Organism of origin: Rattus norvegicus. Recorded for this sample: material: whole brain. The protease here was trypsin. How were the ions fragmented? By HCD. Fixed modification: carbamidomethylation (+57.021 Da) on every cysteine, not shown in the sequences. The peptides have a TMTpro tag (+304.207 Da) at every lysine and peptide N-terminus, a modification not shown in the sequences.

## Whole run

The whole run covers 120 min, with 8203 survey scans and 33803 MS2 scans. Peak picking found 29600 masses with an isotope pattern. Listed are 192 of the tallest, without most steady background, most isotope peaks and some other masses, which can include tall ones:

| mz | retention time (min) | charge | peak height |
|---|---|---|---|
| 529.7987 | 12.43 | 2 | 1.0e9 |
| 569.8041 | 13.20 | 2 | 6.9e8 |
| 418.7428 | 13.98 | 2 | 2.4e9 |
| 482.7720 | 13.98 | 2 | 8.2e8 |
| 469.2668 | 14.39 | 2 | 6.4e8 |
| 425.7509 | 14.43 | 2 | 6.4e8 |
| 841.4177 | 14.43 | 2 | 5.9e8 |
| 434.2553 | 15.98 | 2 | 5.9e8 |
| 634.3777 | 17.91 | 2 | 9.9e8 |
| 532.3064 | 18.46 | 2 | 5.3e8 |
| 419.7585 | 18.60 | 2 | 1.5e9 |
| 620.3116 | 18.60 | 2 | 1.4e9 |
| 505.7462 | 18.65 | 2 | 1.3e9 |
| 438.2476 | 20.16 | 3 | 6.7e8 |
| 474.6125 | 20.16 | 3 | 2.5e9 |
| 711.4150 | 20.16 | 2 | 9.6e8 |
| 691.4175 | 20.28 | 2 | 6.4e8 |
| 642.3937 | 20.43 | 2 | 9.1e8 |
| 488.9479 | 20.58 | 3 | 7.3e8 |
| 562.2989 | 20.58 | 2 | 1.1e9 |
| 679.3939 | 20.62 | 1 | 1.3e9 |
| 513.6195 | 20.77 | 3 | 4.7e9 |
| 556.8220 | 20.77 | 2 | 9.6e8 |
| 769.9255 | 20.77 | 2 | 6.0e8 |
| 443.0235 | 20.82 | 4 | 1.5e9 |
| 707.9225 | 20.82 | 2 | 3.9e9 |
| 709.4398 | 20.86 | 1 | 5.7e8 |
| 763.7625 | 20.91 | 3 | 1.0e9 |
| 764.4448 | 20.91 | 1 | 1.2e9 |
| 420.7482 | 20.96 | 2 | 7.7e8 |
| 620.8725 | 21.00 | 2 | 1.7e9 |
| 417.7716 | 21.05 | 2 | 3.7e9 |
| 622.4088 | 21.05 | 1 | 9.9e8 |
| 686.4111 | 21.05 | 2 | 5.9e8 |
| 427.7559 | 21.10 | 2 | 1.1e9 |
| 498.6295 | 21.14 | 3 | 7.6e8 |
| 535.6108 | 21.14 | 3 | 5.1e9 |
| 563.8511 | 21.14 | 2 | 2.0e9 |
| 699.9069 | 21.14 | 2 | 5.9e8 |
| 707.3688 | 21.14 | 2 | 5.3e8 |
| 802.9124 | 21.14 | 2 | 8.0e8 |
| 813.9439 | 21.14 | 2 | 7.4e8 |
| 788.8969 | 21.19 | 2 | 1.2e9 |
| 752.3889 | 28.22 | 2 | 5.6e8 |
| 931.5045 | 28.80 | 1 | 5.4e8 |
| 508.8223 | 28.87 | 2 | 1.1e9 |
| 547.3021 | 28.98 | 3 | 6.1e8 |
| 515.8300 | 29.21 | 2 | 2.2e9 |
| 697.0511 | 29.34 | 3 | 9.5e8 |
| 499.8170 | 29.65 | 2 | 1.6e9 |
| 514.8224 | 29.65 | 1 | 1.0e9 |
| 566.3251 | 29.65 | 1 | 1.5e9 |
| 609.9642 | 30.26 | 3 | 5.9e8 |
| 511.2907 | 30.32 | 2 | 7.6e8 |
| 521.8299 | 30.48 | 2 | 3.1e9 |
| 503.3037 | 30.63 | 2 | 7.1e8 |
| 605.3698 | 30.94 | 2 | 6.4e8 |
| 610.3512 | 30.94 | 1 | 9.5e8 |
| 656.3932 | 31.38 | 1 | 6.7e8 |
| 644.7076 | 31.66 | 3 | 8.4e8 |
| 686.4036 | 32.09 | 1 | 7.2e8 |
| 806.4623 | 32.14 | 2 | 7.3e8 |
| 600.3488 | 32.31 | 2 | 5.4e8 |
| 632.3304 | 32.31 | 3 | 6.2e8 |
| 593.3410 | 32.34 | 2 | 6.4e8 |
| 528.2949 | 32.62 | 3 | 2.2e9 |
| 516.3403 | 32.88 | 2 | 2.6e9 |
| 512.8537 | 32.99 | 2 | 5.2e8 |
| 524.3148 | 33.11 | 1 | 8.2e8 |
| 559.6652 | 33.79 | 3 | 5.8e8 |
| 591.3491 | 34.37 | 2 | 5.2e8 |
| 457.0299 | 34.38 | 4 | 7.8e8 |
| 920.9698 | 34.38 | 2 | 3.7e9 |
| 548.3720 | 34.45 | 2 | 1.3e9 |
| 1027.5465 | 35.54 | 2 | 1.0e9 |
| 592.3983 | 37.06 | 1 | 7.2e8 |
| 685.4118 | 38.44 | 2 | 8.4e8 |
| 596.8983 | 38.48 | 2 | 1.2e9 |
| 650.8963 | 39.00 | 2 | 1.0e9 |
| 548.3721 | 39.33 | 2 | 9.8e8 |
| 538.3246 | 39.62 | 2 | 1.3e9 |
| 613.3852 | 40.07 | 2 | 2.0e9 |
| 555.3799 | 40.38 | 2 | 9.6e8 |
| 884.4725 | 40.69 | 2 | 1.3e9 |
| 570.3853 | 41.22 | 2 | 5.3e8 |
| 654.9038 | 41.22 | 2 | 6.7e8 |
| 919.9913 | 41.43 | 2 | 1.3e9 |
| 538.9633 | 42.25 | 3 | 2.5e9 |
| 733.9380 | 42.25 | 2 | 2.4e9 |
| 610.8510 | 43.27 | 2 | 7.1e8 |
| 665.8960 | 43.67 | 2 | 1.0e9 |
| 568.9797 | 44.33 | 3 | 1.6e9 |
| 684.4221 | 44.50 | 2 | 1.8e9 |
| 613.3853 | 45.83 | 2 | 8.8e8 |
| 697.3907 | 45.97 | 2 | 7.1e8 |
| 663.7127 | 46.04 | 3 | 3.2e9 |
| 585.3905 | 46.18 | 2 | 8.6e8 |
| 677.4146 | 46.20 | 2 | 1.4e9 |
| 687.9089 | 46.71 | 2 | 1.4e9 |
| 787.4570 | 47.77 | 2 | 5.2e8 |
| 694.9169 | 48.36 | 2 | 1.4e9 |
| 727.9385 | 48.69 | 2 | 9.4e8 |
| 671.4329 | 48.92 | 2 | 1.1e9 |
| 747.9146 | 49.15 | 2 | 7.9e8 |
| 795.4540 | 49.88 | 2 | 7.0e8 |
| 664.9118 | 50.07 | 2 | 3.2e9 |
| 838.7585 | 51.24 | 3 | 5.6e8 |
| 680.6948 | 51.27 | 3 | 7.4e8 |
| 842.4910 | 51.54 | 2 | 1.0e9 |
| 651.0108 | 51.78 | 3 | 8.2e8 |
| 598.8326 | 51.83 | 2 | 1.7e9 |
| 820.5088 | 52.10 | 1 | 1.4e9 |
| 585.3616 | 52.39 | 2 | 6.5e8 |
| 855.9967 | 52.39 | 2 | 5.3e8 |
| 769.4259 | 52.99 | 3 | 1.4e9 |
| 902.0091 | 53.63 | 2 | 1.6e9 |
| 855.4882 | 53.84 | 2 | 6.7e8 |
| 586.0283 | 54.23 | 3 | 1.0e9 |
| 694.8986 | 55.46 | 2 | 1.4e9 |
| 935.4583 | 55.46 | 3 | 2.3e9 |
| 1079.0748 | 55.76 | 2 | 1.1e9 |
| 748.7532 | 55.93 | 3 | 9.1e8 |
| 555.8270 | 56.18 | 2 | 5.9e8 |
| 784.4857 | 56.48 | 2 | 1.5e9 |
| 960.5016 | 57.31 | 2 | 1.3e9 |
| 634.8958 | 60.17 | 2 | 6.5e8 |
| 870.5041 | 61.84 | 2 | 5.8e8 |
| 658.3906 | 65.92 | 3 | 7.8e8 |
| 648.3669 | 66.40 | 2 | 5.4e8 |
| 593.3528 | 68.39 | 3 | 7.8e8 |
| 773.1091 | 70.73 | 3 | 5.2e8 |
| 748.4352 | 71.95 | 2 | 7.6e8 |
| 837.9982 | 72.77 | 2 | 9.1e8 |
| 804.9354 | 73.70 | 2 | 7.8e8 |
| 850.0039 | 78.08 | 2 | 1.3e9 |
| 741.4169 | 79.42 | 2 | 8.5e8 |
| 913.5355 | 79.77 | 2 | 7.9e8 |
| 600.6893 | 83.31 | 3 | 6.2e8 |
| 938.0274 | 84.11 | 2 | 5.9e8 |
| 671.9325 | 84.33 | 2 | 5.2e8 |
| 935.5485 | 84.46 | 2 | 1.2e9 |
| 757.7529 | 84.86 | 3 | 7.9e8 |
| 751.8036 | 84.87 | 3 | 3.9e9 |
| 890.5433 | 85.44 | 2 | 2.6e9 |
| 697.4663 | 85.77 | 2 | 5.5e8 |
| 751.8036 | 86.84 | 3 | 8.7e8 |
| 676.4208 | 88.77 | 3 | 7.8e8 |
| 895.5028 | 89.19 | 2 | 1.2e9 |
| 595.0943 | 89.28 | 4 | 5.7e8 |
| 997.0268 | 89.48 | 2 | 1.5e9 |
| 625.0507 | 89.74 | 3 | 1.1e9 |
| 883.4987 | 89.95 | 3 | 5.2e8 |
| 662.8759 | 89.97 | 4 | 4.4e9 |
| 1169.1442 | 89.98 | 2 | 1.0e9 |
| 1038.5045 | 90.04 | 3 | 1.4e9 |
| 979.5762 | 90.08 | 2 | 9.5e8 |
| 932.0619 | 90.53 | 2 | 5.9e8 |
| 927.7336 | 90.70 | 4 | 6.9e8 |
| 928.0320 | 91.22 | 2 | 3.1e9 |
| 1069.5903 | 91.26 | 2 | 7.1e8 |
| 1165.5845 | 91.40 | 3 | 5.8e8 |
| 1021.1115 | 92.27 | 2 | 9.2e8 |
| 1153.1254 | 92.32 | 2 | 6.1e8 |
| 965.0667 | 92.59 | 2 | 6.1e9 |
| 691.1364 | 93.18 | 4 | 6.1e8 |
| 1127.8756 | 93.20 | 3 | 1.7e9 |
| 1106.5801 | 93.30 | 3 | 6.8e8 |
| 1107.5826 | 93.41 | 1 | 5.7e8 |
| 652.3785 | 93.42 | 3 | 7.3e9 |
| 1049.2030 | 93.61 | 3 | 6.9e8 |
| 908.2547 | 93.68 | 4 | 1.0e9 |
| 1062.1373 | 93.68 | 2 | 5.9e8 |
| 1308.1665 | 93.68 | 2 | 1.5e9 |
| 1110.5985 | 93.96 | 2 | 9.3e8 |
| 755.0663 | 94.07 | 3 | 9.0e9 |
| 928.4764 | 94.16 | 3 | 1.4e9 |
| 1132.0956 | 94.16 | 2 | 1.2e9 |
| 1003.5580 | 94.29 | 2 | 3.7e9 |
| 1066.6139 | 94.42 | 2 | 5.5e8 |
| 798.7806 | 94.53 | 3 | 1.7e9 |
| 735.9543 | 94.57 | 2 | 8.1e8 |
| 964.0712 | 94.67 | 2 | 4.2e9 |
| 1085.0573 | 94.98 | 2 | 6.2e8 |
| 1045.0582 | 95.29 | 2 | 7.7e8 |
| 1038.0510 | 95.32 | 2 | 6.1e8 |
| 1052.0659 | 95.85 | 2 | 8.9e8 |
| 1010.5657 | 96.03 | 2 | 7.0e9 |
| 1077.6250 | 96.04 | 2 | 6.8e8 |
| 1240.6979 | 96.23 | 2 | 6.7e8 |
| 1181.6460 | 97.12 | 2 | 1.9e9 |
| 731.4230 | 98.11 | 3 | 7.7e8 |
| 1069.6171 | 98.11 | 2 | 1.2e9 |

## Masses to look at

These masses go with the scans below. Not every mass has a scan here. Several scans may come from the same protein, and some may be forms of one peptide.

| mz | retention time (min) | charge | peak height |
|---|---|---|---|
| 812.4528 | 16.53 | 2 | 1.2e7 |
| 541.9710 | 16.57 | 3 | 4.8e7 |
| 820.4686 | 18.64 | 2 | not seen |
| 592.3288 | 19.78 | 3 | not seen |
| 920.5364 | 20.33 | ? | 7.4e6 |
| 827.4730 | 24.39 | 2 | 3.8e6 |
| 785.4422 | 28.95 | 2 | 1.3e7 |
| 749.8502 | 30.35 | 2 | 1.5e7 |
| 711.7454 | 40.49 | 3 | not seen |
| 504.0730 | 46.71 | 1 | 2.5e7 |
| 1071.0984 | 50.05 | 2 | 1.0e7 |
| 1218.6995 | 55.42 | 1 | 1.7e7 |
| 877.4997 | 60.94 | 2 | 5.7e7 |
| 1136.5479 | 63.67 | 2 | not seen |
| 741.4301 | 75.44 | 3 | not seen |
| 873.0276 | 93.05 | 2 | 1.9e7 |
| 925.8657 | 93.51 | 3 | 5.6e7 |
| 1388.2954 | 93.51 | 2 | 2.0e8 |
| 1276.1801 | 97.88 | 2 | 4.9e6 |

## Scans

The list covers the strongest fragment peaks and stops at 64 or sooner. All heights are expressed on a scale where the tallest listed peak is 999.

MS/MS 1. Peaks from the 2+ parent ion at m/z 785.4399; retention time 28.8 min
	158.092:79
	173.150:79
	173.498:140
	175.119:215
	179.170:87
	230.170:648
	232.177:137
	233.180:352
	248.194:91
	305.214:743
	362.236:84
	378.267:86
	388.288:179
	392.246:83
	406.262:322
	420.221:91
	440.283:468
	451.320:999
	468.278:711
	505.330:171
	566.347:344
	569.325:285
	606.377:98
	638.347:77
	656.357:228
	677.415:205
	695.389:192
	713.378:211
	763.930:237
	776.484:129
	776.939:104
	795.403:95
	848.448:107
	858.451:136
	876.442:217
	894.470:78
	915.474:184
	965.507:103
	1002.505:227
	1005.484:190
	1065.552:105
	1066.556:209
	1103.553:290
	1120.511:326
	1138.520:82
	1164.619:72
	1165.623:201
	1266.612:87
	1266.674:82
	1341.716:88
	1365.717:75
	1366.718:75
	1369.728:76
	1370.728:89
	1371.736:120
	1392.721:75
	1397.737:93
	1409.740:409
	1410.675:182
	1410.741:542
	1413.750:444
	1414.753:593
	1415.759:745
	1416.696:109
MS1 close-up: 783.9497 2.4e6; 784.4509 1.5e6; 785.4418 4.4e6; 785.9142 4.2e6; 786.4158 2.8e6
Fragment ions:
175.119 → y1
420.221 → y4
1065.552 → y11
1164.619 → y12
406.262 → b1
505.330 → b2
606.377 → b3
677.415 → b4
776.484 → b5
158.092 → y1-NH3
876.442 → y9-NH3
378.267 → a1
305.214 → tag ion
Plausible peptides:
* TVTAVTTTATSGR	0.90
From: Hepatoma-derived growth factor-related protein 2 (Hdgfl2, Q925G1)

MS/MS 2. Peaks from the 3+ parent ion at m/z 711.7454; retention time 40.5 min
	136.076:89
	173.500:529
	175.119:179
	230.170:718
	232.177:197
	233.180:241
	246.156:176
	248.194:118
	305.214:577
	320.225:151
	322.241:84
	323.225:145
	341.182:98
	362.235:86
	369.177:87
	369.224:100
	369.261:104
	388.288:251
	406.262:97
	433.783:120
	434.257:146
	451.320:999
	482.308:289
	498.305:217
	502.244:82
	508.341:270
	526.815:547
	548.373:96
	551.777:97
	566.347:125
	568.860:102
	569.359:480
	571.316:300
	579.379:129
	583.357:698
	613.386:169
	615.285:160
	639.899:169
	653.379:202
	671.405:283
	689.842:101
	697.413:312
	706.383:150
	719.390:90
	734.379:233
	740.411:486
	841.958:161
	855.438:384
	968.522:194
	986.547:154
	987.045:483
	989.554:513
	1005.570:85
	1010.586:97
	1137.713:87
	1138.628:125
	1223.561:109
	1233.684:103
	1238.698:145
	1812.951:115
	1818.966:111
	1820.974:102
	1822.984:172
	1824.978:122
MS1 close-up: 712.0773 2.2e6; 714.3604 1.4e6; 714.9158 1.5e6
Fragment ions:
451.320 → y1
566.347 → y2
653.379 → y3
740.411 → y4
855.438 → y5
968.522 → y6
1138.628 → y8
369.261 → b1^2
433.783 → b2^2
498.305 → b3^2
526.815 → b4^2
583.357 → b5^2
639.899 → b6^2
697.413 → b7^2
841.958 → b10^2
305.214 → tag ion
Plausible peptides:
* KEEGIIDSSDK	0.99
From: Eukaryotic translation initiation factor 5 (Eif5, Q07205)

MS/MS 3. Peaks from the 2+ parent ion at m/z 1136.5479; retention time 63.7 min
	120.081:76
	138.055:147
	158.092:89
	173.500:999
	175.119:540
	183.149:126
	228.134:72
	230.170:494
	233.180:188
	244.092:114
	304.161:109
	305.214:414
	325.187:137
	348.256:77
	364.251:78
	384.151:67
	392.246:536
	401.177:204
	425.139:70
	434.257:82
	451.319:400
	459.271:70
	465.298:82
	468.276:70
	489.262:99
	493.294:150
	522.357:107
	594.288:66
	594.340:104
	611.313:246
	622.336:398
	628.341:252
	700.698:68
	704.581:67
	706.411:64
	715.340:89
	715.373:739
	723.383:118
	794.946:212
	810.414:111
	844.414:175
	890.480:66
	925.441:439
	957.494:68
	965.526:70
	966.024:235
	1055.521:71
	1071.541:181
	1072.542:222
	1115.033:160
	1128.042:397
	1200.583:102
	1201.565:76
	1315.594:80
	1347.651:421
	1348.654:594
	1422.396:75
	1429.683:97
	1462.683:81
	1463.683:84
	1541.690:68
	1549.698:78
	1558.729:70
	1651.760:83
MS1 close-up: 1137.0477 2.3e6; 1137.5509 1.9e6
Fragment ions:
175.119 → y1
304.161 → y2
628.341 → y5
715.373 → y6
844.414 → y7
957.494 → y8
1071.541 → y9
1200.583 → y10
1347.651 → y11
1462.683 → y12
1549.698 → y13
392.246 → b1
493.294 → b2
622.336 → b3
723.383 → b4
810.414 → b5
925.441 → b6
1315.594 → b9
158.092 → y1-NH3
401.177 → y3-NH3
611.313 → y5-NH3
364.251 → a1
465.298 → a2
594.340 → a3
1128.042 → prec-NH3^2
228.134 → internal NI
244.092 → internal EN
325.187 → internal PLN
120.081 → imm(F)
305.214 → tag ion
1072.542 → y9 isotope
1348.654 → y11 isotope
1463.683 → y12 isotope
Plausible peptides:
* STETSDFENIESPLNER	0.99
From: Ubiquitin carboxyl-terminal hydrolase 47 (Usp47, A0A8I6A571)

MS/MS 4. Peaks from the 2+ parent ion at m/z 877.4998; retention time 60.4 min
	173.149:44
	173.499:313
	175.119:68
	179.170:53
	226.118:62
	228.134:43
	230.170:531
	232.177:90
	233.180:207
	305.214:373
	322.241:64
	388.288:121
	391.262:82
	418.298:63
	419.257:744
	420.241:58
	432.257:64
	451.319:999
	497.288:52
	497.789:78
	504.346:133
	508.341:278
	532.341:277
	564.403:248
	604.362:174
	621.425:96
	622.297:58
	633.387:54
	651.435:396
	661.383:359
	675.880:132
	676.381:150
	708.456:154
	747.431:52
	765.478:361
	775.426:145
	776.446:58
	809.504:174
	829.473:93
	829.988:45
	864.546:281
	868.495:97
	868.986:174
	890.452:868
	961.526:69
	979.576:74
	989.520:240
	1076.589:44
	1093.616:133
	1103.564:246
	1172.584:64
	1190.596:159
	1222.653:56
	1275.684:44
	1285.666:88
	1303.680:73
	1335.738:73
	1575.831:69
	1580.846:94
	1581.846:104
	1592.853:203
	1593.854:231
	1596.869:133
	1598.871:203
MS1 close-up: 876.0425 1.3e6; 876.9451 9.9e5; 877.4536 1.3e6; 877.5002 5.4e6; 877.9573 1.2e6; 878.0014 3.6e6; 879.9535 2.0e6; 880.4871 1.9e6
Fragment ions:
451.319 → y1
564.403 → y2
651.435 → y3
765.478 → y4
864.546 → y5
979.576 → y6
1093.616 → y7
1222.653 → y8
1335.738 → y9
419.257 → b1
532.341 → b2
661.383 → b3
775.426 → b4
890.452 → b5
989.520 → b6
1103.564 → b7
1190.596 → b8
1303.680 → b9
1076.589 → y7-NH3
1172.584 → b8-H2O
1285.666 → b9-H2O
391.262 → a1
504.346 → a2
633.387 → a3
747.431 → a4
961.526 → a6
1275.684 → a9
868.495 → prec-H2O^2
868.986 → prec-NH3^2
305.214 → tag ion
Plausible peptides:
* NLENDVNSLK	0.99
From: Rho-associated protein kinase 2 (Rock2, Q62868)

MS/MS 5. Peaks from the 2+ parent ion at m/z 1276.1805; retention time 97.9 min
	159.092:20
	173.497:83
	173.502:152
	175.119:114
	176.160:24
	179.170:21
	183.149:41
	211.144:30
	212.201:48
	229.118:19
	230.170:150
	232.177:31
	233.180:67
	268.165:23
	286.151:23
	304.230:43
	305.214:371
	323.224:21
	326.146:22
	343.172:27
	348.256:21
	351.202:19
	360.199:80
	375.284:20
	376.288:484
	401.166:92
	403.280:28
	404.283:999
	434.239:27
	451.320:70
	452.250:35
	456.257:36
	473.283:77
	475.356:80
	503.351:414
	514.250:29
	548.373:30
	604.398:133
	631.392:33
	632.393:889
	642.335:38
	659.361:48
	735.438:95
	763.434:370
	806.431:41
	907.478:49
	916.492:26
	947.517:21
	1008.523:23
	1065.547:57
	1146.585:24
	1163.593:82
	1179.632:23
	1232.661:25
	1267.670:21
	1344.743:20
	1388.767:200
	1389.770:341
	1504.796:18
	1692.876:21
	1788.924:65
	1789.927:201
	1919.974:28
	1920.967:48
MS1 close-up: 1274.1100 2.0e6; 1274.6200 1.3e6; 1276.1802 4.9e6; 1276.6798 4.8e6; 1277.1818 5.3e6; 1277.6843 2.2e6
Fragment ions:
175.119 → y1
360.199 → y3
473.283 → y4
659.361 → y5
806.431 → y6
907.478 → y7
1008.523 → y8
1065.547 → y9
1388.767 → y12
1788.924 → y16
1919.974 → y17
404.283 → b1
503.351 → b2
632.393 → b3
763.434 → b4
947.517 → b6
1163.593 → b8
286.151 → y2-NH3
343.172 → y3-NH3
456.257 → y4-NH3
642.335 → y5-NH3
376.288 → a1
475.356 → a2
604.398 → a3
735.438 → a4
1267.670 → prec-NH3^2
183.149 → internal LP-CO
211.144 → internal LP
229.118 → internal VE
268.165 → internal PLG
401.166 → internal PSTD
514.250 → internal PSTDL
159.092 → imm(W)
305.214 → tag ion
1920.967 → y17 isotope
Plausible peptides:
* VVEMPSTDLPLGTTFWLGQR	0.99
From: Protein kinase C-binding protein NELL2 (Nell2, Q62918)

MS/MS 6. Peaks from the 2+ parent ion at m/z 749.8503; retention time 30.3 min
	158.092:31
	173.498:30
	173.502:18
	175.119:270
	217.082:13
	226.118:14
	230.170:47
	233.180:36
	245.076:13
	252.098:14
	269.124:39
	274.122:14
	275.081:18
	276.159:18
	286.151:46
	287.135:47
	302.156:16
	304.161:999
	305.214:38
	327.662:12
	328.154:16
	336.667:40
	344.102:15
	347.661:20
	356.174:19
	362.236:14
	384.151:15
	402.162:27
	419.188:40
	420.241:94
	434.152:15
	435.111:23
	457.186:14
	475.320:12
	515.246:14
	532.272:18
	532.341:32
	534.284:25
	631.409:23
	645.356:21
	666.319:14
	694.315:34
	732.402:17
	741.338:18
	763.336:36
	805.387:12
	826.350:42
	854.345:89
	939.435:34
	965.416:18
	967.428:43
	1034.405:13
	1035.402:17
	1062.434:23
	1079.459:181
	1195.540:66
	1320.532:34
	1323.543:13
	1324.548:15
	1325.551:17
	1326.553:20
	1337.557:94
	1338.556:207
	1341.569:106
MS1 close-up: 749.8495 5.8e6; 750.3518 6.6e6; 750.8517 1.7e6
Fragment ions:
175.119 → y1
304.161 → y2
419.188 → y3
532.272 → y4
645.356 → y5
805.387 → y6
965.416 → y7
1079.459 → y8
420.241 → b1
534.284 → b2
694.315 → b3
854.345 → b4
967.428 → b5
1195.540 → b7
158.092 → y1-NH3
286.151 → y2-H2O
287.135 → y2-NH3
402.162 → y3-NH3
515.246 → y4-NH3
1062.434 → y8-NH3
666.319 → a3
826.350 → a4
939.435 → a5
741.338 → prec-NH3^2
217.082 → internal DE-CO
245.076 → internal DE
274.122 → internal CI
275.081 → internal NC
434.152 → internal CCI
435.111 → internal NCC
305.214 → tag ion
Plausible peptides:
* DNCCILDER	0.99
From: Fibrinogen gamma chain (Fgg, P02680)

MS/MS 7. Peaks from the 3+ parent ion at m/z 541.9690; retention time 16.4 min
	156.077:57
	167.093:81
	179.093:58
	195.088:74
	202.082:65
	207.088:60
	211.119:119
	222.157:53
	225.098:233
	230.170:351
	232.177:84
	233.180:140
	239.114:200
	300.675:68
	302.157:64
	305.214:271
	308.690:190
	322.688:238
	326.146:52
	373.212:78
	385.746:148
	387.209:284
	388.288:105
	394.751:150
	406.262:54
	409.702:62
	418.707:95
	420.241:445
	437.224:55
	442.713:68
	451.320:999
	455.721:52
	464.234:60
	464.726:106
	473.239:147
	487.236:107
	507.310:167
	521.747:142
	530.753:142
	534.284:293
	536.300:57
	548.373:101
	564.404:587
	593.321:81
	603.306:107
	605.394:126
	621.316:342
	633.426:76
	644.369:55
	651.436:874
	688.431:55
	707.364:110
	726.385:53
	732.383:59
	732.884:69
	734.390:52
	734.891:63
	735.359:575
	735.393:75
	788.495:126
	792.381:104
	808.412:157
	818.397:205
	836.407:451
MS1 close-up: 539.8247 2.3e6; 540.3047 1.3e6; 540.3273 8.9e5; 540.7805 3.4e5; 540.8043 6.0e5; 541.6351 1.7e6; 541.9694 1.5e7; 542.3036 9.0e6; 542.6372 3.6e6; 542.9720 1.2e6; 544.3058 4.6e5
Fragment ions:
451.320 → y1
564.404 → y2
651.436 → y3
788.495 → y4
394.751 → y4^2
420.241 → b1
534.284 → b2
621.316 → b3
735.359 → b4
836.407 → b5
487.236 → b6^2
530.753 → b7^2
633.426 → y3-H2O
385.746 → y4-H2O^2
603.306 → b3-H2O
818.397 → b5-H2O
521.747 → b7-H2O^2
593.321 → a3
707.364 → a4
808.412 → a5
202.082 → internal NS
207.088 → internal HS-H2O
211.119 → internal TH-CO
225.098 → internal HS
239.114 → internal TH
326.146 → internal THS
305.214 → tag ion
Plausible peptides:
* DNSNTHSLK	0.99
From: Neurexin-3 (Nrxn3, Q07310)

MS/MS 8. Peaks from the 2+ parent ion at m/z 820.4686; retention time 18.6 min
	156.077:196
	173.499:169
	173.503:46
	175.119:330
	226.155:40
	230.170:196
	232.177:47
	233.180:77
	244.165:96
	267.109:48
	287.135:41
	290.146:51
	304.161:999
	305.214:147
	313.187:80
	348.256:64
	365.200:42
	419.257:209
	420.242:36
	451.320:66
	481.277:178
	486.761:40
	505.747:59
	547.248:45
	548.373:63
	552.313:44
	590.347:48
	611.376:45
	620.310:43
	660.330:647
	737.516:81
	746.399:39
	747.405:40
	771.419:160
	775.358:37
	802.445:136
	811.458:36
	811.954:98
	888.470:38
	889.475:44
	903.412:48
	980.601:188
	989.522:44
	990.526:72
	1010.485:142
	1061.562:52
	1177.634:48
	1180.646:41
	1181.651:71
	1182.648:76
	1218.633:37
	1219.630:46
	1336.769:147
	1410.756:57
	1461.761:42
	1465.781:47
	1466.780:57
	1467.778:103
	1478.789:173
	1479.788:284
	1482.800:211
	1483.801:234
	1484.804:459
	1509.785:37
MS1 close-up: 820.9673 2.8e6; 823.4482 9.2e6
Fragment ions:
175.119 → y1
304.161 → y2
547.248 → y4
660.330 → y5
775.358 → y6
903.412 → y7
737.516 → b1
980.601 → b3
611.376 → b5^2
1336.769 → b6
287.135 → y2-NH3
811.458 → prec-H2O^2
811.954 → prec-NH3^2
305.214 → tag ion
Plausible peptides:
* KQDLQDER	0.99
From: Rho-associated protein kinase 2 (Rock2, Q62868)

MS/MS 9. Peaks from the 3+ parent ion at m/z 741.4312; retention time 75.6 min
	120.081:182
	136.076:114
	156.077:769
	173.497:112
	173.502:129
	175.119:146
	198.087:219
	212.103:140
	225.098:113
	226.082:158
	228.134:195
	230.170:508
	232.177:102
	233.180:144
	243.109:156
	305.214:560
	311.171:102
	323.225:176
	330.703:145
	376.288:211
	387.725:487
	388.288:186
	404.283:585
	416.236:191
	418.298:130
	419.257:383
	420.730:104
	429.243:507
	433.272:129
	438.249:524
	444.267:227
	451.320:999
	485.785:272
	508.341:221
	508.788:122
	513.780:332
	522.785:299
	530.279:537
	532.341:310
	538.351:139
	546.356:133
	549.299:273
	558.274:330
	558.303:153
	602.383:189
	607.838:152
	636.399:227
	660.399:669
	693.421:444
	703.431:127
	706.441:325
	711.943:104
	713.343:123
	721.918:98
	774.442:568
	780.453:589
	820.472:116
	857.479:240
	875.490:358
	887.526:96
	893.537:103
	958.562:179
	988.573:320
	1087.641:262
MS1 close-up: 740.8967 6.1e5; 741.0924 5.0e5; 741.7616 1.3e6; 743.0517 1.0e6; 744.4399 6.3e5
Fragment ions:
451.320 → y1
636.399 → y3
693.421 → y4
780.453 → y5
893.537 → y6
419.257 → b1
532.341 → b2
660.399 → b3
774.442 → b4
875.490 → b5
988.573 → b6
1087.641 → b7
857.479 → b5-H2O
243.109 → internal GGQ
305.214 → tag ion
Plausible peptides:
* NIQNTLVQNLSGGQK	0.99
From: ATP-binding cassette, subfamily A (ABC1), member 8a (Abca8a, D3ZCF8)

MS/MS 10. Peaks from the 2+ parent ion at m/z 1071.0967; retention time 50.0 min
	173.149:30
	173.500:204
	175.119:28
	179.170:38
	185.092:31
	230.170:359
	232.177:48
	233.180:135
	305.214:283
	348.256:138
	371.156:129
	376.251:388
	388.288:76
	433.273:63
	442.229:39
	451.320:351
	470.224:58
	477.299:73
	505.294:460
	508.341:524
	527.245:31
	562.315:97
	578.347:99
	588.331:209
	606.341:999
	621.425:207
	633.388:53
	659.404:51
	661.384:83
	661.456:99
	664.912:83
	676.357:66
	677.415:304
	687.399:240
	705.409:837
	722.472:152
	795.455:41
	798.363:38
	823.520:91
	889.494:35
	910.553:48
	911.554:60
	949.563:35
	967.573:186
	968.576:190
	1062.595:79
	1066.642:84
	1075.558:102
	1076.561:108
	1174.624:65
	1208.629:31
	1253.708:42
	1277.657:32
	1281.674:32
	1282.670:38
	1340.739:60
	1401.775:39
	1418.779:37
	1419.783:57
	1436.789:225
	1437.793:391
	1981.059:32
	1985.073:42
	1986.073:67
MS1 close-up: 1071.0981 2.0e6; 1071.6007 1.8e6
Fragment ions:
451.320 → y1
508.341 → y2
621.425 → y3
722.472 → y4
823.520 → y5
910.553 → y6
967.573 → y7
1066.642 → y8
1436.789 → y12
376.251 → b1
505.294 → b2
606.341 → b3
705.409 → b4
889.494 → b6
1075.558 → b8
1174.624 → b9
949.563 → y7-H2O
1418.779 → y12-H2O
588.331 → b3-H2O
687.399 → b4-H2O
348.256 → a1
477.299 → a2
578.347 → a3
677.415 → a4
1062.595 → prec-NH3^2
185.092 → internal PS
371.156 → internal PSGE
470.224 → internal PSGEV
527.245 → internal PSGEVG
305.214 → tag ion
968.576 → y7 isotope
1076.561 → b8 isotope
1419.783 → y12-H2O isotope
1437.793 → y12 isotope
Plausible peptides:
* AETVPSGEVGSTTLGK	0.99
From: G protein-regulated inducer of neurite outgrowth 1 (Gprin1, A0A8I6AJM0)

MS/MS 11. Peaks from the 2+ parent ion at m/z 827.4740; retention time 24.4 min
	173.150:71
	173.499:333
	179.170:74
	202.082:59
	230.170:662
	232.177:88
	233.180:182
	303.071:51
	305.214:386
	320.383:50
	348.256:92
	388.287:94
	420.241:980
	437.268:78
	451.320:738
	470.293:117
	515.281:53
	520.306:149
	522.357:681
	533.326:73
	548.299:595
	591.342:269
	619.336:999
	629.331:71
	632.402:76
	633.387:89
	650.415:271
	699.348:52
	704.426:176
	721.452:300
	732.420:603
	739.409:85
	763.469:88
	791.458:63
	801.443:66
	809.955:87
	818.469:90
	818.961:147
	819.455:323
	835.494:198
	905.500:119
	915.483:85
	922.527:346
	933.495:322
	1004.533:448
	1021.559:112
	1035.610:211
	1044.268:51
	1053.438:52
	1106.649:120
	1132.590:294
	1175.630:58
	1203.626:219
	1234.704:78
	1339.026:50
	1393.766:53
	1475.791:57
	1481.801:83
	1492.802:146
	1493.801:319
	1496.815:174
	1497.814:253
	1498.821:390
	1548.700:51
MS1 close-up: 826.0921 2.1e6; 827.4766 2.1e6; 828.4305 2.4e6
Fragment ions:
451.320 → y1
522.357 → y2
650.415 → y3
721.452 → y4
835.494 → y5
922.527 → y6
1035.610 → y7
1106.649 → y8
1234.704 → y9
420.241 → b1
548.299 → b2
619.336 → b3
732.420 → b4
819.455 → b5
933.495 → b6
1004.533 → b7
1132.590 → b8
1203.626 → b9
632.402 → y3-H2O
633.387 → y3-NH3
704.426 → y4-NH3
905.500 → y6-NH3
801.443 → b5-H2O
915.483 → b6-H2O
520.306 → a2
591.342 → a3
791.458 → a5
1175.630 → a9
818.469 → prec-H2O^2
818.961 → prec-NH3^2
202.082 → internal SN
305.214 → tag ion
Plausible peptides:
* DQALSNAQAK	0.99
From: Angiomotin (Amot, A0A0G2JX94)

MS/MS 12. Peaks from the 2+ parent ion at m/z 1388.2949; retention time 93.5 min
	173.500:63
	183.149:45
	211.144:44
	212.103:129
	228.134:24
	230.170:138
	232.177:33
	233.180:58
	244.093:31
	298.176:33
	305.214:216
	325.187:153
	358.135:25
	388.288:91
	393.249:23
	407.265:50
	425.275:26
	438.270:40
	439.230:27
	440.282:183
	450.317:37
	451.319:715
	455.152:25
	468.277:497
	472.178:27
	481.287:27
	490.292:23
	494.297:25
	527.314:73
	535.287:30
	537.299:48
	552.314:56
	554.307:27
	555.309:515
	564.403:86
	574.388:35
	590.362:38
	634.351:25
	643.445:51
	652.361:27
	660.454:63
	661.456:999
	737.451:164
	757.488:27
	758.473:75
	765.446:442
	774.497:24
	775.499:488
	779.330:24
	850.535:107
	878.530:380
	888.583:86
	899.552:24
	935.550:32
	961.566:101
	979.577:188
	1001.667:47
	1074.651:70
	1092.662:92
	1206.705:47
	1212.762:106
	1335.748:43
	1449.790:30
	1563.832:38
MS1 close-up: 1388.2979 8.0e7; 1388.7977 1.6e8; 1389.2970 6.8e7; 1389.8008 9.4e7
Fragment ions:
451.319 → y1
564.403 → y2
661.456 → y3
775.499 → y4
888.583 → y5
1001.667 → y6
1212.762 → y8
468.277 → b1
555.309 → b2
652.361 → b3
765.446 → b4
878.530 → b5
979.577 → b6
1092.662 → b7
1206.705 → b8
1335.748 → b9
1449.790 → b10
1563.832 → b11
643.445 → y3-H2O
757.488 → y4-H2O
758.473 → y4-NH3
537.299 → b2-H2O
634.351 → b3-H2O
961.566 → b6-H2O
1074.651 → b7-H2O
440.282 → a1
527.314 → a2
737.451 → a4
850.535 → a5
183.149 → internal PL-CO
211.144 → internal PL
212.103 → internal NP
228.134 → internal IN
244.093 → internal NE
298.176 → internal SPL
325.187 → internal PNL
358.135 → internal NEN
425.275 → internal PLIT
438.270 → internal PNLI
439.230 → internal NPNL
472.178 → internal NENN
552.314 → internal PNLIN
305.214 → tag ion
Plausible peptides:
* YSPLITINENNPNLINPIK	0.99
From: NADH-ubiquinone oxidoreductase chain 5 (Mt-nd5, P11661)

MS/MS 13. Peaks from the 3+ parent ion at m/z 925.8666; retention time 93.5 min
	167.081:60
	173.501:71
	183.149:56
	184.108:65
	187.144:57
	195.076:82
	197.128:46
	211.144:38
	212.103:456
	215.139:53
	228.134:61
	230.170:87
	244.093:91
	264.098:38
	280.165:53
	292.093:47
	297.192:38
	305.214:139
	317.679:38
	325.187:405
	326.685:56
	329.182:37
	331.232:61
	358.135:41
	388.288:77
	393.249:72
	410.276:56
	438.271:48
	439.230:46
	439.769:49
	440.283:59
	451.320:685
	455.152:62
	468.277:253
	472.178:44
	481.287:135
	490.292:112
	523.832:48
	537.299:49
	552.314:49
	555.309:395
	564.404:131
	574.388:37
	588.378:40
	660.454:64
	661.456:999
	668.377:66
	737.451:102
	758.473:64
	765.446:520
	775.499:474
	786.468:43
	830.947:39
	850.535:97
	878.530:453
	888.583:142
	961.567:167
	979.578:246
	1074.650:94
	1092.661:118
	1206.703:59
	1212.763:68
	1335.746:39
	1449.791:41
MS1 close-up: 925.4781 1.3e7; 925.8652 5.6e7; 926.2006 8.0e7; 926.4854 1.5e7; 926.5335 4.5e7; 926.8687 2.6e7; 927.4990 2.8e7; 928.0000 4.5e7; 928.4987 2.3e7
Same neutral mass as scan 12, at another charge and at about the same time. The peaks in common include that scan's b9, b10, y1, y2, y3, y4, y5 and y8.
Fragment ions:
451.320 → y1
564.404 → y2
661.456 → y3
331.232 → y3^2
775.499 → y4
888.583 → y5
1212.763 → y8
468.277 → b1
555.309 → b2
765.446 → b4
878.530 → b5
979.578 → b6
1092.661 → b7
1206.703 → b8
1335.746 → b9
1449.791 → b10
758.473 → y4-NH3
537.299 → b2-H2O
961.567 → b6-H2O
1074.650 → b7-H2O
440.283 → a1
737.451 → a4
850.535 → a5
183.149 → internal PL-CO
184.108 → internal NP-CO
187.144 → internal IT-CO
197.128 → internal IT-H2O
211.144 → internal PL
212.103 → internal NP
215.139 → internal IT
228.134 → internal IN
244.093 → internal NE
325.187 → internal PNL
329.182 → internal TIN
358.135 → internal NEN
438.271 → internal PNLI
439.230 → internal NPNL
472.178 → internal NENN
552.314 → internal PNLIN
305.214 → tag ion
Plausible peptides:
* YSPLITINENNPNLINPIK	0.99
From: NADH-ubiquinone oxidoreductase chain 5 (Mt-nd5, P11661)

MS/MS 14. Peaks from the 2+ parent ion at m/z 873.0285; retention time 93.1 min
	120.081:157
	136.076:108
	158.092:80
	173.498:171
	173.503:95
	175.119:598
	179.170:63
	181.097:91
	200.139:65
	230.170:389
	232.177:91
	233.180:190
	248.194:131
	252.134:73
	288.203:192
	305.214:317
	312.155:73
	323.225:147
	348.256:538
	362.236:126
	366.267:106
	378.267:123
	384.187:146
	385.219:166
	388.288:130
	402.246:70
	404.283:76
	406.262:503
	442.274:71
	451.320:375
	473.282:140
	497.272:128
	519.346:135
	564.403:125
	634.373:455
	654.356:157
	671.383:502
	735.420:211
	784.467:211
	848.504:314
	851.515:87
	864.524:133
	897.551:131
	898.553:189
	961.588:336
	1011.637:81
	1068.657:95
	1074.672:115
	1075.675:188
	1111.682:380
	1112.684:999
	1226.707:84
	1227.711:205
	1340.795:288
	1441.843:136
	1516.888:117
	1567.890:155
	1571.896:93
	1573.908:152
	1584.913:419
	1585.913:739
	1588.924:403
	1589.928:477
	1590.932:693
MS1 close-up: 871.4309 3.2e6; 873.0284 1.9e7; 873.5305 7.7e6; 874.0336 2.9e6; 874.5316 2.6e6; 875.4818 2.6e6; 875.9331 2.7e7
Fragment ions:
175.119 → y1
288.203 → y2
402.246 → y3
473.282 → y4
671.383 → y6
784.467 → y7
897.551 → y8
1111.682 → y10
1226.707 → y11
406.262 → b1
519.346 → b2
634.373 → b3
735.420 → b4
848.504 → b5
961.588 → b6
1074.672 → b7
158.092 → y1-NH3
385.219 → y3-NH3
654.356 → y6-NH3
378.267 → a1
384.187 → internal PTAN
497.272 → internal PTANI
305.214 → tag ion
Plausible peptides:
* TLDTLLLPTANIR	0.99
From: IQ motif containing GTPase activating protein 2 (Iqgap2, A0A8I6AM38)

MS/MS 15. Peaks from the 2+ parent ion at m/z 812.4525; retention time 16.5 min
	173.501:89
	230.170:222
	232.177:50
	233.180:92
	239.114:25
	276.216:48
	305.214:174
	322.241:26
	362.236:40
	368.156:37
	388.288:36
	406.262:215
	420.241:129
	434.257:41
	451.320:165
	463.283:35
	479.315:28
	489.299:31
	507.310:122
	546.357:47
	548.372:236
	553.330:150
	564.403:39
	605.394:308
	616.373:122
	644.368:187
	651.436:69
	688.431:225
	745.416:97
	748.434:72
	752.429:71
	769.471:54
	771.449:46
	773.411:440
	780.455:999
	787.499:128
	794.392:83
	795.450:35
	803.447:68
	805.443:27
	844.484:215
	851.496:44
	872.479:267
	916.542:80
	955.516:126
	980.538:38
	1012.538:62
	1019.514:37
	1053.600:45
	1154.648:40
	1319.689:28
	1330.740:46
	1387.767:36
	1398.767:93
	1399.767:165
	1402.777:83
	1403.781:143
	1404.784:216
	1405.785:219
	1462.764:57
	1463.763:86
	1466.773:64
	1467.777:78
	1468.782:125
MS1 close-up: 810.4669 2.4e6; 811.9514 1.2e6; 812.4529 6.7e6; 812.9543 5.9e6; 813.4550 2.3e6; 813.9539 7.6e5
Same neutral mass as scan 7, in a different charge state and at about the same time. Shared peaks include scan 7's b1, y1, y2 and y3.
Fragment ions:
451.320 → y1
564.403 → y2
651.436 → y3
420.241 → b1
803.447 → prec-H2O^2
305.214 → tag ion
Plausible peptides:
* DNSNTHSLK	0.90
From: Neurexin-3 (Nrxn3, Q07310)

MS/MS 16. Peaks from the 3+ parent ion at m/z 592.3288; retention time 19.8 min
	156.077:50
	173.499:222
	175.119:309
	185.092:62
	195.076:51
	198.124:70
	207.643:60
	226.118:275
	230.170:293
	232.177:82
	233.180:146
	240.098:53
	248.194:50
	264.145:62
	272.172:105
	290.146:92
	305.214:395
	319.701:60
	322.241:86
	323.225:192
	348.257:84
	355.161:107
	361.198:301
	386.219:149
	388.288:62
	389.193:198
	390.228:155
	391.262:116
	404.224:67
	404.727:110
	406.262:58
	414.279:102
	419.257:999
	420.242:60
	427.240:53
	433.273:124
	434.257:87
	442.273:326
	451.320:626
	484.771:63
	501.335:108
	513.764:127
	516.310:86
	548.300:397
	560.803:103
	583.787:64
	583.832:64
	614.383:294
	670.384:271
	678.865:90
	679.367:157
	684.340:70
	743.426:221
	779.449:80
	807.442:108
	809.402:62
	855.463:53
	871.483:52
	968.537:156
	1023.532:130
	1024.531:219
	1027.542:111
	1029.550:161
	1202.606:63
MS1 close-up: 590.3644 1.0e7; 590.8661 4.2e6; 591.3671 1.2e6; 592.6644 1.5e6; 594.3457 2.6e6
Fragment ions:
451.320 → y1
614.383 → y2
743.426 → y3
871.483 → y4
968.537 → y5
484.771 → y5^2
678.865 → y9^2
419.257 → b1
516.310 → b2
670.384 → b4
807.442 → b5
404.224 → b5^2
427.240 → y4-H2O^2
391.262 → a1
779.449 → a5
355.161 → internal PQE
389.193 → internal PPGH
305.214 → tag ion
Plausible peptides:
* NPPGHPQEYK	0.99
From: Anoctamin (Ano6, A0A8I6AA94)

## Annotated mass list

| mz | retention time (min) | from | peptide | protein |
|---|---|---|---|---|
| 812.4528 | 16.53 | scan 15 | DNSNTHSLK | Nrxn3 |
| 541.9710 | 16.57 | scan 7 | DNSNTHSLK | Nrxn3 |
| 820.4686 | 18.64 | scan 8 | KQDLQDER | Rock2 |
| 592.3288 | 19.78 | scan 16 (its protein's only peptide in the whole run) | NPPGHPQEYK | Ano6 (rests on one peptide) |
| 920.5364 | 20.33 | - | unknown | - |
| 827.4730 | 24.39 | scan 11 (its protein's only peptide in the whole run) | DQALSNAQAK | Amot (rests on one peptide) |
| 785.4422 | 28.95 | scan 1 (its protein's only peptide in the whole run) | TVTAVTTTATSGR | Hdgfl2 (rests on one peptide) |
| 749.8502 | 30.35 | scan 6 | DNCCILDER | Fgg |
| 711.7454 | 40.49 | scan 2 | KEEGIIDSSDK | Eif5 |
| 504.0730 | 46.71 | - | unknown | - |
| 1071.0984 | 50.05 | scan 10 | AETVPSGEVGSTTLGK | Gprin1 |
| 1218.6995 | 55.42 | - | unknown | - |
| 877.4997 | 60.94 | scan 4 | NLENDVNSLK | Rock2 |
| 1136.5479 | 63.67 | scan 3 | STETSDFENIESPLNER | Usp47 |
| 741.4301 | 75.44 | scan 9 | NIQNTLVQNLSGGQK | Abca8a |
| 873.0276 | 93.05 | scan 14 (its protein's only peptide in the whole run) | TLDTLLLPTANIR | Iqgap2 (rests on one peptide) |
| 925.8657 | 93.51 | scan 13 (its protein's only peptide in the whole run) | YSPLITINENNPNLINPIK | Mt-nd5 (rests on one peptide) |
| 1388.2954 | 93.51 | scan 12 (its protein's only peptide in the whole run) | YSPLITINENNPNLINPIK | Mt-nd5 (rests on one peptide) |
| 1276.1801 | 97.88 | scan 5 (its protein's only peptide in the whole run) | VVEMPSTDLPLGTTFWLGQR | Nell2 (rests on one peptide) |

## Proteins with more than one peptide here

- Scans 4 and 8: 2 peptides of Rho-associated protein kinase 2 (Rock2, Q62868). These scans cover residues 528-537 and 901-908 of its 1388 residues.